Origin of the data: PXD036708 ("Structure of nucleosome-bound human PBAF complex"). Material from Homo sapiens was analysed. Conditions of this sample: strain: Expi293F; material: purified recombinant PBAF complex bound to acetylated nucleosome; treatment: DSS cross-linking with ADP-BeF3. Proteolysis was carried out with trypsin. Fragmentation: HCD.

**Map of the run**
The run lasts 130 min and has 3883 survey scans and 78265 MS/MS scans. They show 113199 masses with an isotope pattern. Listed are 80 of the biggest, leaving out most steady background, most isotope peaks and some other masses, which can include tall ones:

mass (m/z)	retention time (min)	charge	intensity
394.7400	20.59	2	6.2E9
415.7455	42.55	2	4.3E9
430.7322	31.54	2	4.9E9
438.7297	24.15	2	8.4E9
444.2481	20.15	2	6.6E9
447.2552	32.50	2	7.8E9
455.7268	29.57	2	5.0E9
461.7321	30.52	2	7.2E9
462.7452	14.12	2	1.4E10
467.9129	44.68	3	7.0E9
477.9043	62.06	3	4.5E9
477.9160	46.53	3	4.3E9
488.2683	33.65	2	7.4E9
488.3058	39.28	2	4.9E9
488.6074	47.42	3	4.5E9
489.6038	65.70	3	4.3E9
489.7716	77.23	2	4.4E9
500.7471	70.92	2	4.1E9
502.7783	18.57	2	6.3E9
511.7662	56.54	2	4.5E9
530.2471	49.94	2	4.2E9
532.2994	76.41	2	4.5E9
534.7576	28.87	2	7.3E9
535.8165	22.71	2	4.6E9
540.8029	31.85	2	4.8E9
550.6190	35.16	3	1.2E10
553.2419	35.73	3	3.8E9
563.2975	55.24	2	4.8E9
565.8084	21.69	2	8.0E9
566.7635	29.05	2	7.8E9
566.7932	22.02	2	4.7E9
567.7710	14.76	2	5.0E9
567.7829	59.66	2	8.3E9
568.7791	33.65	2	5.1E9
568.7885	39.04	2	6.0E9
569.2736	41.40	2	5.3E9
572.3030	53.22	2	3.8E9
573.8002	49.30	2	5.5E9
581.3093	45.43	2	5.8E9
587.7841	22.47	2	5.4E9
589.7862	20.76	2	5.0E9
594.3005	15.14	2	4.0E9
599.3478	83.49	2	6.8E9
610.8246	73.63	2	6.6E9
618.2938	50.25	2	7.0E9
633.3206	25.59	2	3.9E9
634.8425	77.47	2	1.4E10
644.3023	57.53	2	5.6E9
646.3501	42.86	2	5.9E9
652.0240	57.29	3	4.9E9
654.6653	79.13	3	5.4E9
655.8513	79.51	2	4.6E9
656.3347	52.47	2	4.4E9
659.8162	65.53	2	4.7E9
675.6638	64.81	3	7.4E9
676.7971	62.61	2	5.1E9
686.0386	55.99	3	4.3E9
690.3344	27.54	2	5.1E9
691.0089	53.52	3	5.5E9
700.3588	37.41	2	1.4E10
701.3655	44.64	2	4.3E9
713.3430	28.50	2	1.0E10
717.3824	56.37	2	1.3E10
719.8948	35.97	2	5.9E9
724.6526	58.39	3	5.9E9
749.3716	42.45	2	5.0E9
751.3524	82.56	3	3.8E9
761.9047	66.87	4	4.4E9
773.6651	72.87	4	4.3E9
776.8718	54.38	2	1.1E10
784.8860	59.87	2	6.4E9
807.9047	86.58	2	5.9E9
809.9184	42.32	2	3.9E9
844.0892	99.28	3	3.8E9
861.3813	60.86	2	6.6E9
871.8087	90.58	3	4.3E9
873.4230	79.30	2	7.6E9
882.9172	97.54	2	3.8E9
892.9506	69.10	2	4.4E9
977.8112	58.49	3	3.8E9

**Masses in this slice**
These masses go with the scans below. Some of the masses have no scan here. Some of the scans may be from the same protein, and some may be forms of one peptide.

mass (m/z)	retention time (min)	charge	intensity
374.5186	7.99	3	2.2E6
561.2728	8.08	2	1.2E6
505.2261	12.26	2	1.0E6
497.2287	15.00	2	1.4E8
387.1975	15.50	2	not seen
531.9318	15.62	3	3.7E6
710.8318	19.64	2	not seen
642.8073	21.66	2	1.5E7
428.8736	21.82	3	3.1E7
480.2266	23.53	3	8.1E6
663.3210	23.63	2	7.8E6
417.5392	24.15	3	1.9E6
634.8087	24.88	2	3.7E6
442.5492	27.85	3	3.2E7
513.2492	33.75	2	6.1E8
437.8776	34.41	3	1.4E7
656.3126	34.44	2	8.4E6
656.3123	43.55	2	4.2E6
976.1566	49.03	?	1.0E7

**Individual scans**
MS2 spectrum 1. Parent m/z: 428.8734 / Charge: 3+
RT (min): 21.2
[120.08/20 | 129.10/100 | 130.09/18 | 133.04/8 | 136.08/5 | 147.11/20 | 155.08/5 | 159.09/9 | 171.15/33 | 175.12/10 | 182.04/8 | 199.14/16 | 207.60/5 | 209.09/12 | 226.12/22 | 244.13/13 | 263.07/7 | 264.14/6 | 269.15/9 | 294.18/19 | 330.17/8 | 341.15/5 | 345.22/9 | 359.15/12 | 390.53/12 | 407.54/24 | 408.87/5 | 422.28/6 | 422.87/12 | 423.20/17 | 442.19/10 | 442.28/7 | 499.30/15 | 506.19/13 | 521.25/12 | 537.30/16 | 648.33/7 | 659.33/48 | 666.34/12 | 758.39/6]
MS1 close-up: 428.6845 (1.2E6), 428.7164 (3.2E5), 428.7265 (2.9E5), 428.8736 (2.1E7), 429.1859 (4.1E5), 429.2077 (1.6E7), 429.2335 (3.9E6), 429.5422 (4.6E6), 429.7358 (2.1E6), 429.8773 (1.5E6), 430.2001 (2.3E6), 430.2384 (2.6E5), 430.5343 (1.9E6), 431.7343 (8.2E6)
ID: DKDM(ox)LEDKFK
ID confidence: 99%
Protein: Bromodomain-containing protein 7 (BRD7, Q9NPI1)
Ions assigned:
[120.08/20 imm F | 129.10/100 y1-H2O | 130.09/18 y1-NH3 | 133.04/8 ? | 136.08/5 ? | 147.11/20 y1 | 155.08/5 ? | 159.09/9 ? | 171.15/33 ? | 175.12/10 ? | 182.04/8 ? | 199.14/16 ? | 207.60/5 ? | 209.09/12 ? | 226.12/22 b2-H2O | 244.13/13 b2 | 263.07/7 ? | 264.14/6 ? | 269.15/9 y4²⁺ | 294.18/19 y2 | 330.17/8 ? | 341.15/5 b3-H2O | 345.22/9 ? | 359.15/12 b3 | 390.53/12 y9³⁺ | 407.54/24 prec-CH4SO³⁺ | 408.87/5 ? | 422.28/6 y3 | 422.87/12 prec-H2O³⁺ | 423.20/17 prec-NH3³⁺ | 442.19/10 b4-CH4SO | 442.28/7 ? | 499.30/15 ? | 506.19/13 b4 | 521.25/12 y8²⁺ | 537.30/16 y4 | 648.33/7 y5-H2O | 659.33/48 ? | 666.34/12 y5 | 758.39/6 ?]

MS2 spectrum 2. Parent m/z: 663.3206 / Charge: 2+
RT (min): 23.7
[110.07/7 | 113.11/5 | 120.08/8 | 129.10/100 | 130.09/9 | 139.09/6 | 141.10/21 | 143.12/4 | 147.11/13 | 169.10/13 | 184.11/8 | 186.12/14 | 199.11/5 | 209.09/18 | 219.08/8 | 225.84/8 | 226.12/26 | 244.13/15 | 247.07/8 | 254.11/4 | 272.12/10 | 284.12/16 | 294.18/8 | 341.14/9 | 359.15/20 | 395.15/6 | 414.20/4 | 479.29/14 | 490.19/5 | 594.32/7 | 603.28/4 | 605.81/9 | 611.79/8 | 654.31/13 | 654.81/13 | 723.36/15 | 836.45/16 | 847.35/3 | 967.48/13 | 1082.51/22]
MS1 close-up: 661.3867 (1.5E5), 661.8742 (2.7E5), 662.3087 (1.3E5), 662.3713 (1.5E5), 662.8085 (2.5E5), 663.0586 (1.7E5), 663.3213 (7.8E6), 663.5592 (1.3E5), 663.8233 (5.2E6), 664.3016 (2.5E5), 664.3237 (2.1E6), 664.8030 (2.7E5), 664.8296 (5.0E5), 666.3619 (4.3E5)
Compared with scan 1, the neutral mass is about 41.03 Da heavier. Shared peaks include scan 1's b2, b3, y1 and y2.
ID: DKDMLEDK(cam)FK
ID confidence: 90%
Protein: Bromodomain-containing protein 7 (BRD7, Q9NPI1)
Ions assigned:
[110.07/7 ? | 113.11/5 ? | 120.08/8 imm F | 129.10/100 y1-H2O | 130.09/9 y1-NH3 | 139.09/6 ? | 141.10/21 ? | 143.12/4 ? | 147.11/13 y1 | 169.10/13 ? | 184.11/8 ? | 186.12/14 ? | 199.11/5 ? | 209.09/18 ? | 219.08/8 internal DM-CO | 225.84/8 ? | 226.12/26 b2-H2O | 244.13/15 b2 | 247.07/8 internal DM | 254.11/4 ? | 272.12/10 ? | 284.12/16 ? | 294.18/8 y2 | 341.14/9 b3-H2O | 359.15/20 b3 | 395.15/6 ? | 414.20/4 ? | 479.29/14 y3 | 490.19/5 b4 | 594.32/7 y4 | 603.28/4 b5 | 605.81/9 y9²⁺ | 611.79/8 ? | 654.31/13 prec-H2O²⁺ | 654.81/13 prec-NH3²⁺ | 723.36/15 y5 | 836.45/16 y6 | 847.35/3 b7 | 967.48/13 y7 | 1082.51/22 y8]

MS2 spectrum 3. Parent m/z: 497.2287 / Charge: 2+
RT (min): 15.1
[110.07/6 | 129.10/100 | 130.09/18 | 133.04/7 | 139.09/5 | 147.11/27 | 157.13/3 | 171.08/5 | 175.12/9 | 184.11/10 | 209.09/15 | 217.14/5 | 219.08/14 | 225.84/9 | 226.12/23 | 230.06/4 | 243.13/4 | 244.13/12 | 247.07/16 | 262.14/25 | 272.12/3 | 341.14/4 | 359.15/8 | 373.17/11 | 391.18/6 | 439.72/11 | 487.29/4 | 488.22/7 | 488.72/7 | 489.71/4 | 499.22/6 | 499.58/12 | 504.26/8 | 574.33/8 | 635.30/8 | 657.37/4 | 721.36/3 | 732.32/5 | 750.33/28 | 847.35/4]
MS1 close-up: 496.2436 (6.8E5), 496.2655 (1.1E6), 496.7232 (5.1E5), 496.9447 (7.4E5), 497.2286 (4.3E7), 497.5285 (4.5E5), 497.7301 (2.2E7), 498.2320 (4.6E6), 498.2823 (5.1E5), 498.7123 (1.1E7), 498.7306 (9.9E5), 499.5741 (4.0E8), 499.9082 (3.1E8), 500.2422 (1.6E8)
Relative to scan 2, the neutral mass is about 332.18 Da lighter. Recurring here: scan 2's b2, b3, b7 and y1. Moved by the same mass: scan 2's y4 to 262.14 (y2 here), y5 to 391.18 (y3 here), y6 to 504.26 (y4 here), y7 to 635.30 (y5 here), y8 to 750.33 (y6 here).
ID: DKDMLEDK
ID confidence: 99%
Protein: Bromodomain-containing protein 7 (BRD7, Q9NPI1)
Ions assigned:
[110.07/6 ? | 129.10/100 y1-H2O | 130.09/18 y1-NH3 | 133.04/7 ? | 139.09/5 ? | 147.11/27 y1 | 157.13/3 ? | 171.08/5 ? | 175.12/9 ? | 184.11/10 ? | 209.09/15 ? | 217.14/5 ? | 219.08/14 internal DM-CO | 225.84/9 ? | 226.12/23 b2-H2O | 230.06/4 ? | 243.13/4 internal LE | 244.13/12 b2 | 247.07/16 internal DM | 262.14/25 y2 | 272.12/3 ? | 341.14/4 b3-H2O | 359.15/8 b3 | 373.17/11 y3-H2O | 391.18/6 y3 | 439.72/11 y7²⁺ | 487.29/4 ? | 488.22/7 prec-H2O²⁺ | 488.72/7 prec-NH3²⁺ | 489.71/4 ? | 499.22/6 ? | 499.58/12 ? | 504.26/8 y4 | 574.33/8 ? | 635.30/8 y5 | 657.37/4 ? | 721.36/3 ? | 732.32/5 b6 | 750.33/28 y6 | 847.35/4 b7]

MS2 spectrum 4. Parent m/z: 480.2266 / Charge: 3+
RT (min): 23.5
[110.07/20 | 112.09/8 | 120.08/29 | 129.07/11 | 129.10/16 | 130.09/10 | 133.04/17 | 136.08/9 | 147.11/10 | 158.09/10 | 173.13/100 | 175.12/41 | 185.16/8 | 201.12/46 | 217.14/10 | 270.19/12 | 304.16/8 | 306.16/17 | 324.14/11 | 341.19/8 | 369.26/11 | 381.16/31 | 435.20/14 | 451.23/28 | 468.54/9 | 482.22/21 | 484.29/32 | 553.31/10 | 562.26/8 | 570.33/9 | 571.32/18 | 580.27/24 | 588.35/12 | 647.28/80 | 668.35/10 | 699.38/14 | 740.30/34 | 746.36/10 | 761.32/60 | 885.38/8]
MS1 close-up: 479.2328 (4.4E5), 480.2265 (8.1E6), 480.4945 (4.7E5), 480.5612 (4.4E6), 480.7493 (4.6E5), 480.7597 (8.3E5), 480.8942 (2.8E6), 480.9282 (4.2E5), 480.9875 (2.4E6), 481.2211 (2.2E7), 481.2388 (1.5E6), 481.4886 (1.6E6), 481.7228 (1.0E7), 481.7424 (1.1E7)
ID: RLVN(deam)SQC(cam)EFER
ID confidence: 99%
Protein: Bromodomain-containing protein 7 (BRD7, Q9NPI1)
Ions assigned:
[110.07/20 ? | 112.09/8 imm R-NH3 | 120.08/29 imm F | 129.07/11 ? | 129.10/16 ? | 130.09/10 ? | 133.04/17 imm C(cam) | 136.08/9 ? | 147.11/10 ? | 158.09/10 y1-NH3 | 173.13/100 ? | 175.12/41 y1 | 185.16/8 ? | 201.12/46 ? | 217.14/10 ? | 270.19/12 b2 | 304.16/8 y2 | 306.16/17 ? | 324.14/11 ? | 341.19/8 b6-H2O²⁺ | 369.26/11 b3 | 381.16/31 ? | 435.20/14 ? | 451.23/28 y3 | 468.54/9 ? | 482.22/21 ? | 484.29/32 b4 | 553.31/10 b5-H2O | 562.26/8 y4-H2O | 570.33/9 ? | 571.32/18 b5 | 580.27/24 y4 | 588.35/12 ? | 647.28/80 ? | 668.35/10 ? | 699.38/14 b6 | 740.30/34 y5 | 746.36/10 ? | 761.32/60 ? | 885.38/8 ?]

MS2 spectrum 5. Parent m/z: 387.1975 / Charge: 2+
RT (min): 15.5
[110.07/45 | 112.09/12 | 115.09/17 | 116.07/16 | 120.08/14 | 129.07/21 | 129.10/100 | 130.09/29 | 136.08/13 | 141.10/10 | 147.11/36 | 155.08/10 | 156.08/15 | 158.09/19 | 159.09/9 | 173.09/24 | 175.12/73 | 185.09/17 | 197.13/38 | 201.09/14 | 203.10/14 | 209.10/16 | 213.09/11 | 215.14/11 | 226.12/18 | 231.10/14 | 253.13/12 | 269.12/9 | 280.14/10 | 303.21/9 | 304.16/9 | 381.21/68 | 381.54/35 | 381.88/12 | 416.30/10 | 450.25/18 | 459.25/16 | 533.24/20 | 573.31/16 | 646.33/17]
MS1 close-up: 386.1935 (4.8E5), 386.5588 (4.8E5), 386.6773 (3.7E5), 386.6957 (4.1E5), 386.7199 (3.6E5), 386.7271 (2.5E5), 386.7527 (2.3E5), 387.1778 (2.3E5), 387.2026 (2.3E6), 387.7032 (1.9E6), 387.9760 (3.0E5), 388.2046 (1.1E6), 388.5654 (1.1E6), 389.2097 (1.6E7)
ID: no confident match

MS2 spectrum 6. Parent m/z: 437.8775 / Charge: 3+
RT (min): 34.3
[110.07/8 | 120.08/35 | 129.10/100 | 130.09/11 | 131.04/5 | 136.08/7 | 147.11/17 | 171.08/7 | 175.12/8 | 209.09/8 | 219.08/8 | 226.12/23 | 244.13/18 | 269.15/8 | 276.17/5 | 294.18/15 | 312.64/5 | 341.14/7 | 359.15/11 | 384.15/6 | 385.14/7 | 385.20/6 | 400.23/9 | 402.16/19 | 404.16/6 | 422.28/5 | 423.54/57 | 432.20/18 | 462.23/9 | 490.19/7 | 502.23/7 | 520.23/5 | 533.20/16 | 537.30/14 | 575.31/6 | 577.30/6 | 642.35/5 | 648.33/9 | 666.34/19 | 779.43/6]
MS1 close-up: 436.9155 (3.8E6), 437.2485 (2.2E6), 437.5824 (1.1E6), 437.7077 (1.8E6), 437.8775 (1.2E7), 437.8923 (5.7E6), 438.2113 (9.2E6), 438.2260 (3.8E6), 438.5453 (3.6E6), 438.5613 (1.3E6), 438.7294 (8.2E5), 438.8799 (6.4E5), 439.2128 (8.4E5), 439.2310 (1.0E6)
Relative to scan 1, this peptide measures about 27.01 Da heavier. Shared peaks include that scan's y1, y2, y3, y4, y4²⁺ and y5. Moved by the same mass: that scan's b4 to 533.20.
ID: (carb)-DKDMLEDKFK
ID confidence: 85%
Protein: Bromodomain-containing protein 7 (BRD7, Q9NPI1)
Ions assigned:
[110.07/8 ? | 120.08/35 imm F | 129.10/100 y1-H2O | 130.09/11 y1-NH3 | 131.04/5 a1 | 136.08/7 ? | 147.11/17 y1 | 171.08/7 ? | 175.12/8 ? | 209.09/8 ? | 219.08/8 ? | 226.12/23 ? | 244.13/18 ? | 269.15/8 y4²⁺ | 276.17/5 y2-H2O | 294.18/15 y2 | 312.64/5 ? | 341.14/7 ? | 359.15/11 ? | 384.15/6 b3-H2O | 385.14/7 b3-NH3 | 385.20/6 y9³⁺ | 400.23/9 ? | 402.16/19 b3 | 404.16/6 ? | 422.28/5 y3 | 423.54/57 ? | 432.20/18 prec-NH3³⁺ | 462.23/9 ? | 490.19/7 ? | 502.23/7 ? | 520.23/5 internal EDKF | 533.20/16 b4 | 537.30/14 y4 | 575.31/6 ? | 577.30/6 y9²⁺ | 642.35/5 ? | 648.33/9 y5-H2O | 666.34/19 y5 | 779.43/6 y6]

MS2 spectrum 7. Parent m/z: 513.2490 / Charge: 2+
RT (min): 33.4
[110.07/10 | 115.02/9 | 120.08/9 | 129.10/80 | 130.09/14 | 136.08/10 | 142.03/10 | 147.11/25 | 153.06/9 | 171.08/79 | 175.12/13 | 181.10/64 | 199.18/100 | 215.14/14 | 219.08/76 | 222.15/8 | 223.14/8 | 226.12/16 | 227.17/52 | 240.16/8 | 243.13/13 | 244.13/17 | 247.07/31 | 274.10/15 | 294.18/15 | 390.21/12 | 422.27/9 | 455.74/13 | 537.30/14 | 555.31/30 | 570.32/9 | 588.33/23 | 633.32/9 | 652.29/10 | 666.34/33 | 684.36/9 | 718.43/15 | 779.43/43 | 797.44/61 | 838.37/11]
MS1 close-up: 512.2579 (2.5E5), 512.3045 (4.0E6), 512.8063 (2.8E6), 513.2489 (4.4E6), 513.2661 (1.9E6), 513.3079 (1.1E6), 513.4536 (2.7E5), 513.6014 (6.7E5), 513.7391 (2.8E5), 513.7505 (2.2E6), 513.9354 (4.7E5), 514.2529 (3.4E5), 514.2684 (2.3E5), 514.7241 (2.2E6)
Relative to scan 2, the neutral mass is about 300.14 Da lighter. Recurring here: scan 2's y1 and y2. Shifted by that mass, divided by the ion's charge: that scan's y9²⁺ to 455.74 (y7²⁺ here).
ID: DMLEDKFK
ID confidence: 99%
Protein: Bromodomain-containing protein 7 (BRD7, Q9NPI1)
Ions assigned:
[110.07/10 ? | 115.02/9 ? | 120.08/9 imm F | 129.10/80 y1-H2O | 130.09/14 y1-NH3 | 136.08/10 ? | 142.03/10 ? | 147.11/25 y1 | 153.06/9 ? | 171.08/79 ? | 175.12/13 ? | 181.10/64 ? | 199.18/100 ? | 215.14/14 ? | 219.08/76 a2 | 222.15/8 ? | 223.14/8 ? | 226.12/16 ? | 227.17/52 ? | 240.16/8 ? | 243.13/13 ? | 244.13/17 ? | 247.07/31 b2 | 274.10/15 ? | 294.18/15 y2 | 390.21/12 y6²⁺ | 422.27/9 y3 | 455.74/13 y7²⁺ | 537.30/14 y4 | 555.31/30 ? | 570.32/9 ? | 588.33/23 ? | 633.32/9 ? | 652.29/10 ? | 666.34/33 y5 | 684.36/9 ? | 718.43/15 ? | 779.43/43 y6 | 797.44/61 ? | 838.37/11 ?]

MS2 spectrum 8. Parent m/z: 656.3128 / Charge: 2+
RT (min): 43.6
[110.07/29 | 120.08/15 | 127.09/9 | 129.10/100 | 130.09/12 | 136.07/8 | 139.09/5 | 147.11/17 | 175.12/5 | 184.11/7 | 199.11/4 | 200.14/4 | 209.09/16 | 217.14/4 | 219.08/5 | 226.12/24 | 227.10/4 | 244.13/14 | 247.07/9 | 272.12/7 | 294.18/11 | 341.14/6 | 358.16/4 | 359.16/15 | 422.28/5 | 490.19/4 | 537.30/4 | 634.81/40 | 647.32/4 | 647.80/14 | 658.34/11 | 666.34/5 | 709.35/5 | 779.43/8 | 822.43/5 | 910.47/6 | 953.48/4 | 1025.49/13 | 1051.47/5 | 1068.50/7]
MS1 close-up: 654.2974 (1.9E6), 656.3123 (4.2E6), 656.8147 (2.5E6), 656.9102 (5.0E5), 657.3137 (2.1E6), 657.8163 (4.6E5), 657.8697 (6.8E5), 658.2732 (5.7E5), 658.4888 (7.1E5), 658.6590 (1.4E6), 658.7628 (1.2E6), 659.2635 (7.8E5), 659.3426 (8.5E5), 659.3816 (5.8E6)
ID: unassigned

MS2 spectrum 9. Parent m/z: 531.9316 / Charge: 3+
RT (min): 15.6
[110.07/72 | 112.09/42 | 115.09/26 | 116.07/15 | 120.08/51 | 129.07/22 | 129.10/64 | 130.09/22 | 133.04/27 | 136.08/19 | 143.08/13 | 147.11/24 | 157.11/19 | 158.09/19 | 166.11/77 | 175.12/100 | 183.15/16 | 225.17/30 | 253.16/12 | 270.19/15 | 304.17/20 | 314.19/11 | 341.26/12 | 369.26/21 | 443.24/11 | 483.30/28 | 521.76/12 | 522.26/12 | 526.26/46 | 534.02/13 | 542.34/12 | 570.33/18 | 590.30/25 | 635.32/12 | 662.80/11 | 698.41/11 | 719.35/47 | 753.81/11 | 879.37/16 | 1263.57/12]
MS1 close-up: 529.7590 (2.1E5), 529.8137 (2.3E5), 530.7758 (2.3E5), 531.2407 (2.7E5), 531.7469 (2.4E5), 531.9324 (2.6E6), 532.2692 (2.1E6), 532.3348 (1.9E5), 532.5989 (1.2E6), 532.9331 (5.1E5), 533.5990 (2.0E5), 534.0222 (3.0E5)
Against scan 4, this peptide measures about 155.12 Da heavier. The peaks in common include scan 4's b2, b3 and y1.
ID: RLVNSQC(cam)EFERR
ID confidence: 99%
Protein: Bromodomain-containing protein 7 (BRD7, Q9NPI1)
Ions assigned:
[110.07/72 ? | 112.09/42 imm R-NH3 | 115.09/26 ? | 116.07/15 ? | 120.08/51 imm F | 129.07/22 ? | 129.10/64 ? | 130.09/22 ? | 133.04/27 imm C(cam) | 136.08/19 ? | 143.08/13 ? | 147.11/24 ? | 157.11/19 y1-H2O | 158.09/19 y1-NH3 | 166.11/77 y2²⁺ | 175.12/100 y1 | 183.15/16 ? | 225.17/30 ? | 253.16/12 b2-NH3 | 270.19/15 b2 | 304.17/20 y4²⁺ | 314.19/11 y2-NH3 | 341.26/12 a3 | 369.26/21 b3 | 443.24/11 y3-NH3 | 483.30/28 b4 | 521.76/12 ? | 522.26/12 ? | 526.26/46 prec-NH3³⁺ | 534.02/13 ? | 542.34/12 a5 | 570.33/18 b5 | 590.30/25 y4-NH3 | 635.32/12 ? | 662.80/11 y10²⁺ | 698.41/11 ? | 719.35/47 y11²⁺ | 753.81/11 ? | 879.37/16 y6-NH3 | 1263.57/12 b10]

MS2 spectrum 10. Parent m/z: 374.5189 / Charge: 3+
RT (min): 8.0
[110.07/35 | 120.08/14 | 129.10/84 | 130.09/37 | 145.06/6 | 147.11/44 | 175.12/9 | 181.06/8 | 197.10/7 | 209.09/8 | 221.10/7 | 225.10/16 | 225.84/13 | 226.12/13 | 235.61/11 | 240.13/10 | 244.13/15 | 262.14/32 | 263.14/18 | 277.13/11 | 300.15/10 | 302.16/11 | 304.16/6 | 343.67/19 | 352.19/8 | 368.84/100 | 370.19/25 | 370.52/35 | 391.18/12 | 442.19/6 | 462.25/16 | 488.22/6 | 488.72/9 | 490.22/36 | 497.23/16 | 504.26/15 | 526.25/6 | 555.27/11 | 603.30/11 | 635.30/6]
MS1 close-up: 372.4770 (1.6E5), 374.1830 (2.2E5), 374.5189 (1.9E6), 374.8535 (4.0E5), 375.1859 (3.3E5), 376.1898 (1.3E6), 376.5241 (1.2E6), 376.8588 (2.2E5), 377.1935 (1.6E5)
Compared with scan 3, this peptide measures about 128.09 Da heavier. Recurring here: that scan's y1, y2, y3, y4 and y5.
ID: KDKDMLEDK
ID confidence: 99%
Protein: Bromodomain-containing protein 7 (BRD7, Q9NPI1)
Ions assigned:
[110.07/35 ? | 120.08/14 ? | 129.10/84 y1-H2O | 130.09/37 y1-NH3 | 145.06/6 ? | 147.11/44 y1 | 175.12/9 ? | 181.06/8 ? | 197.10/7 ? | 209.09/8 ? | 221.10/7 ? | 225.10/16 ? | 225.84/13 ? | 226.12/13 b2-H2O | 235.61/11 b4-NH3²⁺ | 240.13/10 ? | 244.13/15 b2 | 262.14/32 y2 | 263.14/18 ? | 277.13/11 ? | 300.15/10 ? | 302.16/11 ? | 304.16/6 ? | 343.67/19 ? | 352.19/8 ? | 368.84/100 prec-NH3³⁺ | 370.19/25 ? | 370.52/35 ? | 391.18/12 y3 | 442.19/6 ? | 462.25/16 ? | 488.22/6 b8²⁺ | 488.72/9 y8-NH3²⁺ | 490.22/36 ? | 497.23/16 y8²⁺ | 504.26/15 y4 | 526.25/6 ? | 555.27/11 ? | 603.30/11 ? | 635.30/6 y5]

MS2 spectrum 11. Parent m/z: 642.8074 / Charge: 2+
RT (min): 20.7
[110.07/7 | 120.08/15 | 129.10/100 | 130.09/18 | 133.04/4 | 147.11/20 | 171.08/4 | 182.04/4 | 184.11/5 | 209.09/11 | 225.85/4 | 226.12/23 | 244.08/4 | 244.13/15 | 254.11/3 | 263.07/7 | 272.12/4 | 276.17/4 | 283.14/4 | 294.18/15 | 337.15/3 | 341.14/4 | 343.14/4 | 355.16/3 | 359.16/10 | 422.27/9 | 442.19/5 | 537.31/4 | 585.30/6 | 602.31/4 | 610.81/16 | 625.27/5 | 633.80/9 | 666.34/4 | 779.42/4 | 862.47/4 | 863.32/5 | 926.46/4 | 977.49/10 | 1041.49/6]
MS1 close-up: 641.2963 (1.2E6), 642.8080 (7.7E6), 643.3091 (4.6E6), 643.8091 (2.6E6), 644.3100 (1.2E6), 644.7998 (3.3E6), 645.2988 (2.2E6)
Same neutral mass as scan 1, at another charge. Recurring here: that scan's b2, b3, y1, y2, y3, y4 and y5.
ID: DKDM(ox)LEDKFK
ID confidence: 99%
Protein: Bromodomain-containing protein 7 (BRD7, Q9NPI1)
Ions assigned:
[110.07/7 ? | 120.08/15 imm F | 129.10/100 y1-H2O | 130.09/18 y1-NH3 | 133.04/4 ? | 147.11/20 y1 | 171.08/4 ? | 182.04/4 ? | 184.11/5 ? | 209.09/11 ? | 225.85/4 ? | 226.12/23 b2-H2O | 244.08/4 ? | 244.13/15 b2 | 254.11/3 ? | 263.07/7 internal DM(ox) | 272.12/4 ? | 276.17/4 y2-H2O | 283.14/4 ? | 294.18/15 y2 | 337.15/3 ? | 341.14/4 b3-H2O | 343.14/4 ? | 355.16/3 ? | 359.16/10 b3 | 422.27/9 y3 | 442.19/5 b4-CH4SO | 537.31/4 y4 | 585.30/6 y9²⁺ | 602.31/4 ? | 610.81/16 prec-CH4SO²⁺ | 625.27/5 ? | 633.80/9 prec-H2O²⁺ | 666.34/4 y5 | 779.42/4 y6 | 862.47/4 y7-CH4SO | 863.32/5 ? | 926.46/4 y7 | 977.49/10 y8-CH4SO | 1041.49/6 y8]

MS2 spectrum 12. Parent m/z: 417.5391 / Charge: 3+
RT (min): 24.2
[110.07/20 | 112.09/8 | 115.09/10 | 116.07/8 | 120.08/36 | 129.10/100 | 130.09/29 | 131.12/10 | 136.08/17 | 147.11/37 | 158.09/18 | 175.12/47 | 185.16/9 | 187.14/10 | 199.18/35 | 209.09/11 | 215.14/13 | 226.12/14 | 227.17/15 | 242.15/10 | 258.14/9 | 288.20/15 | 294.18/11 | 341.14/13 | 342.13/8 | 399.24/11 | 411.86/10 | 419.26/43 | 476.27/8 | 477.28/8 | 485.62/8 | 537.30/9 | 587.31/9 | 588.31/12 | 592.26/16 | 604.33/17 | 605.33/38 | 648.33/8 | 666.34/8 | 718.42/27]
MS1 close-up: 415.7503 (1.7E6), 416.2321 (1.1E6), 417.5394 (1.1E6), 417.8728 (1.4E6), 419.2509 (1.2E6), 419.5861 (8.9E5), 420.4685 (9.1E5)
Relative to scan 1, the neutral mass is about 34.00 Da lighter. The peaks in common include scan 1's y1, y2, y4 and y5.
ID: D(-h2o)KDMLEDKFK
ID confidence: 85%
Protein: Bromodomain-containing protein 7 (BRD7, Q9NPI1)
Ions assigned:
[110.07/20 ? | 112.09/8 ? | 115.09/10 ? | 116.07/8 ? | 120.08/36 imm F | 129.10/100 y1-H2O | 130.09/29 y1-NH3 | 131.12/10 ? | 136.08/17 ? | 147.11/37 y1 | 158.09/18 ? | 175.12/47 ? | 185.16/9 ? | 187.14/10 ? | 199.18/35 ? | 209.09/11 b2-NH3 | 215.14/13 ? | 226.12/14 b2 | 227.17/15 ? | 242.15/10 ? | 258.14/9 ? | 288.20/15 ? | 294.18/11 y2 | 341.14/13 b3 | 342.13/8 ? | 399.24/11 ? | 411.86/10 prec-NH3³⁺ | 419.26/43 ? | 476.27/8 ? | 477.28/8 ? | 485.62/8 ? | 537.30/9 y4 | 587.31/9 ? | 588.31/12 ? | 592.26/16 ? | 604.33/17 ? | 605.33/38 ? | 648.33/8 y5-H2O | 666.34/8 y5 | 718.42/27 ?]

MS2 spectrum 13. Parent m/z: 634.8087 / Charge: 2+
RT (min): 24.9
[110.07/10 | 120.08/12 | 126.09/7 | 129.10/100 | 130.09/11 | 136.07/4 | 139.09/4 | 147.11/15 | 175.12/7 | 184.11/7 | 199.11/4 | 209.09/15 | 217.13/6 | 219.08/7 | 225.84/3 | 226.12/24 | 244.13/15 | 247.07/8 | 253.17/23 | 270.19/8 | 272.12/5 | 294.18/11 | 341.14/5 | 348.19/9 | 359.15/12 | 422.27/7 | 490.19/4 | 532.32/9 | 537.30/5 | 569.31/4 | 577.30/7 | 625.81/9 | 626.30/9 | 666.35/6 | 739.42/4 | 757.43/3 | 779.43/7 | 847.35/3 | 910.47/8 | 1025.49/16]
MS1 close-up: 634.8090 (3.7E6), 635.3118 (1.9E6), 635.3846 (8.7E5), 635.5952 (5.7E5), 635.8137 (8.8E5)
Against scan 2, this peptide measures about 57.02 Da lighter. Shared peaks include scan 2's b2, b3, b4, b7, y1 and y2. Shifted by that mass: scan 2's y3 to 422.27, y4 to 537.30, y5 to 666.35, y6 to 779.43, y7 to 910.47.
ID: DKDMLEDKFK
ID confidence: 99%
Protein: Bromodomain-containing protein 7 (BRD7, Q9NPI1)
Ions assigned:
[110.07/10 ? | 120.08/12 imm F | 126.09/7 ? | 129.10/100 y1-H2O | 130.09/11 y1-NH3 | 136.07/4 ? | 139.09/4 ? | 147.11/15 y1 | 175.12/7 ? | 184.11/7 ? | 199.11/4 ? | 209.09/15 ? | 217.13/6 ? | 219.08/7 internal DM-CO | 225.84/3 ? | 226.12/24 b2-H2O | 244.13/15 b2 | 247.07/8 internal DM | 253.17/23 ? | 270.19/8 ? | 272.12/5 ? | 294.18/11 y2 | 341.14/5 b3-H2O | 348.19/9 ? | 359.15/12 b3 | 422.27/7 y3 | 490.19/4 b4 | 532.32/9 ? | 537.30/5 y4 | 569.31/4 ? | 577.30/7 y9²⁺ | 625.81/9 prec-H2O²⁺ | 626.30/9 prec-NH3²⁺ | 666.35/6 y5 | 739.42/4 ? | 757.43/3 ? | 779.43/7 y6 | 847.35/3 b7 | 910.47/8 y7 | 1025.49/16 y8]

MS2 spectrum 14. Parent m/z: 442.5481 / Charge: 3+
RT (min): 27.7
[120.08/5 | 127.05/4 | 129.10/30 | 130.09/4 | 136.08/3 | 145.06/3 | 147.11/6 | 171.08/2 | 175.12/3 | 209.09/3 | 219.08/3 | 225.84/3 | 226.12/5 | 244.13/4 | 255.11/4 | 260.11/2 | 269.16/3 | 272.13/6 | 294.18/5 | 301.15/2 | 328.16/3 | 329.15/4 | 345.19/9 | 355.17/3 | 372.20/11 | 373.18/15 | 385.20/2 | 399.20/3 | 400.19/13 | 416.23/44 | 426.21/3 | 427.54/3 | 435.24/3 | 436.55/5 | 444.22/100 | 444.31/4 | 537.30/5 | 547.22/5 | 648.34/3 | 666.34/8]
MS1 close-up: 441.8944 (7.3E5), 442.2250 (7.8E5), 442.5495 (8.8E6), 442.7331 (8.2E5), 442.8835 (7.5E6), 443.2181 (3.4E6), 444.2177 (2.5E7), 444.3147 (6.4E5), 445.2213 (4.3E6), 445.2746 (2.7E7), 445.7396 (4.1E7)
ID: (cam)-DKDMLEDKFK
ID confidence: 35%
Other possibilities: DK(cam)DMLEDKFK, 20%; DKDM(cam)LEDKFK, 15%; DKD(cam)MLEDKFK, 5%
Protein: Bromodomain-containing protein 7 (BRD7, Q9NPI1), if the peptide is right
Ions assigned (top candidate):
[120.08/5 imm F | 127.05/4 ? | 129.10/30 y1-H2O | 130.09/4 y1-NH3 | 136.08/3 ? | 145.06/3 a1 | 147.11/6 y1 | 171.08/2 ? | 175.12/3 ? | 209.09/3 ? | 219.08/3 ? | 225.84/3 ? | 226.12/5 ? | 244.13/4 ? | 255.11/4 ? | 260.11/2 ? | 269.16/3 y4²⁺ | 272.13/6 ? | 294.18/5 y2 | 301.15/2 b2 | 328.16/3 ? | 329.15/4 ? | 345.19/9 ? | 355.17/3 ? | 372.20/11 ? | 373.18/15 ? | 385.20/2 y9³⁺ | 399.20/3 ? | 400.19/13 ? | 416.23/44 ? | 426.21/3 ? | 427.54/3 ? | 435.24/3 ? | 436.55/5 prec-H2O³⁺ | 444.22/100 ? | 444.31/4 ? | 537.30/5 y4 | 547.22/5 b4 | 648.34/3 y5-H2O | 666.34/8 y5]

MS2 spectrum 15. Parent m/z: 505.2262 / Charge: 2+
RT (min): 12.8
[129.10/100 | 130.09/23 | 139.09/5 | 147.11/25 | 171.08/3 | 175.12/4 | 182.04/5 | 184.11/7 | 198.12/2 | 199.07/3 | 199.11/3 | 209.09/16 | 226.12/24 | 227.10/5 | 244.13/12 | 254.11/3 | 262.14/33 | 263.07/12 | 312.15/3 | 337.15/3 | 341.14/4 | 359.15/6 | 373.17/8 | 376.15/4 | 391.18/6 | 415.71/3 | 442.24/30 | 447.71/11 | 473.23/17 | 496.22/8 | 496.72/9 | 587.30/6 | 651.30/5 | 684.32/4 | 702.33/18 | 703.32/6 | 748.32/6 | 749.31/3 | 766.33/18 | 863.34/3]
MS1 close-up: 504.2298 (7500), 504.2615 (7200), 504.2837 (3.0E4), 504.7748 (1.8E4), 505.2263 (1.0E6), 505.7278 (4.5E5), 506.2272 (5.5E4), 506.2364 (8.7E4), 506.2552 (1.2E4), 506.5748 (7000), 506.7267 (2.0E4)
Against scan 3, this peptide measures about 16.00 Da heavier. The peaks in common include scan 3's b2, b3, y1, y2 and y3. Shifted by that mass, divided by the ion's charge: that scan's b6 to 748.32, b7 to 863.34, y5 to 651.30, y6 to 766.33, y7²⁺ to 447.71.
ID: DKDM(ox)LEDK
ID confidence: 99%
Protein: Bromodomain-containing protein 7 (BRD7, Q9NPI1)
Ions assigned:
[129.10/100 y1-H2O | 130.09/23 y1-NH3 | 139.09/5 ? | 147.11/25 y1 | 171.08/3 ? | 175.12/4 ? | 182.04/5 ? | 184.11/7 ? | 198.12/2 ? | 199.07/3 ? | 199.11/3 ? | 209.09/16 ? | 226.12/24 b2-H2O | 227.10/5 b2-NH3 | 244.13/12 b2 | 254.11/3 ? | 262.14/33 y2 | 263.07/12 internal DM(ox) | 312.15/3 ? | 337.15/3 ? | 341.14/4 b3-H2O | 359.15/6 b3 | 373.17/8 y3-H2O | 376.15/4 internal DM(ox)L | 391.18/6 y3 | 415.71/3 y7-CH4SO²⁺ | 442.24/30 ? | 447.71/11 y7²⁺ | 473.23/17 prec-CH4SO²⁺ | 496.22/8 prec-H2O²⁺ | 496.72/9 prec-NH3²⁺ | 587.30/6 y5-CH4SO | 651.30/5 y5 | 684.32/4 b6-CH4SO | 702.33/18 y6-CH4SO | 703.32/6 ? | 748.32/6 b6 | 749.31/3 ? | 766.33/18 y6 | 863.34/3 b7]

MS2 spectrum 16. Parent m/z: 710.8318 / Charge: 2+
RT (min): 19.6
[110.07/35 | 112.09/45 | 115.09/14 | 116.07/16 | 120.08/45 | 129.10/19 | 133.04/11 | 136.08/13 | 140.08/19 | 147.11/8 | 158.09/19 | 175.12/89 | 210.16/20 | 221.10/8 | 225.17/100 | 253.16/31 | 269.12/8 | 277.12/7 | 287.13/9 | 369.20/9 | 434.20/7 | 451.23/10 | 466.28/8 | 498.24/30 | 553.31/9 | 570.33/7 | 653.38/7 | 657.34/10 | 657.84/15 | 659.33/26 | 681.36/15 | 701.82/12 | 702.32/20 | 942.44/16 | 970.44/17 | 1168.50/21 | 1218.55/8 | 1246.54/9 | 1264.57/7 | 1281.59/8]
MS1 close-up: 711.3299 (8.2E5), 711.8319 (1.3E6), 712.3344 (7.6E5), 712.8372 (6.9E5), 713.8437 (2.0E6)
ID: not identified

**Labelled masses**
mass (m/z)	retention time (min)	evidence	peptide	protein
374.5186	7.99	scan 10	KDKDMLEDK	BRD7
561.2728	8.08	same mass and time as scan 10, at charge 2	KDKDMLEDK	BRD7
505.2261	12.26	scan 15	DKDM(ox)LEDK	BRD7
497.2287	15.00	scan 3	DKDMLEDK	BRD7
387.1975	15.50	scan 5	no label	-
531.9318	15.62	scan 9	RLVNSQC(cam)EFERR	BRD7
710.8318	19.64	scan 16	no label	-
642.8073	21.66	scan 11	DKDM(ox)LEDKFK	BRD7
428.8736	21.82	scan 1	DKDM(ox)LEDKFK	BRD7
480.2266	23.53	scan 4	RLVN(deam)SQC(cam)EFER	BRD7
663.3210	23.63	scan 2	DKDMLEDK(cam)FK	BRD7
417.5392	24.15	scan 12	D(-h2o)KDMLEDKFK	BRD7
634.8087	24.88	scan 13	DKDMLEDKFK	BRD7
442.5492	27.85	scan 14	(cam)-DKDMLEDKFK (only a guess)	BRD7, if the peptide is right
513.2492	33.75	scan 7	DMLEDKFK	BRD7
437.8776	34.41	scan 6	(carb)-DKDMLEDKFK	BRD7
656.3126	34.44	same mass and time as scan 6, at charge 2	(carb)-DKDMLEDKFK	BRD7
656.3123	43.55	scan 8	no label	-
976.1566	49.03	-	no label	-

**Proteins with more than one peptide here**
- Scans 1, 2, 3, 4, 6, 7, 9, 10, 11, 12, 13 and 15: 6 peptides of Bromodomain-containing protein 7 (BRD7, Q9NPI1). These scans cover residues 297-307 and 332-343 of its 651 residues. Scan 14 may belong here too.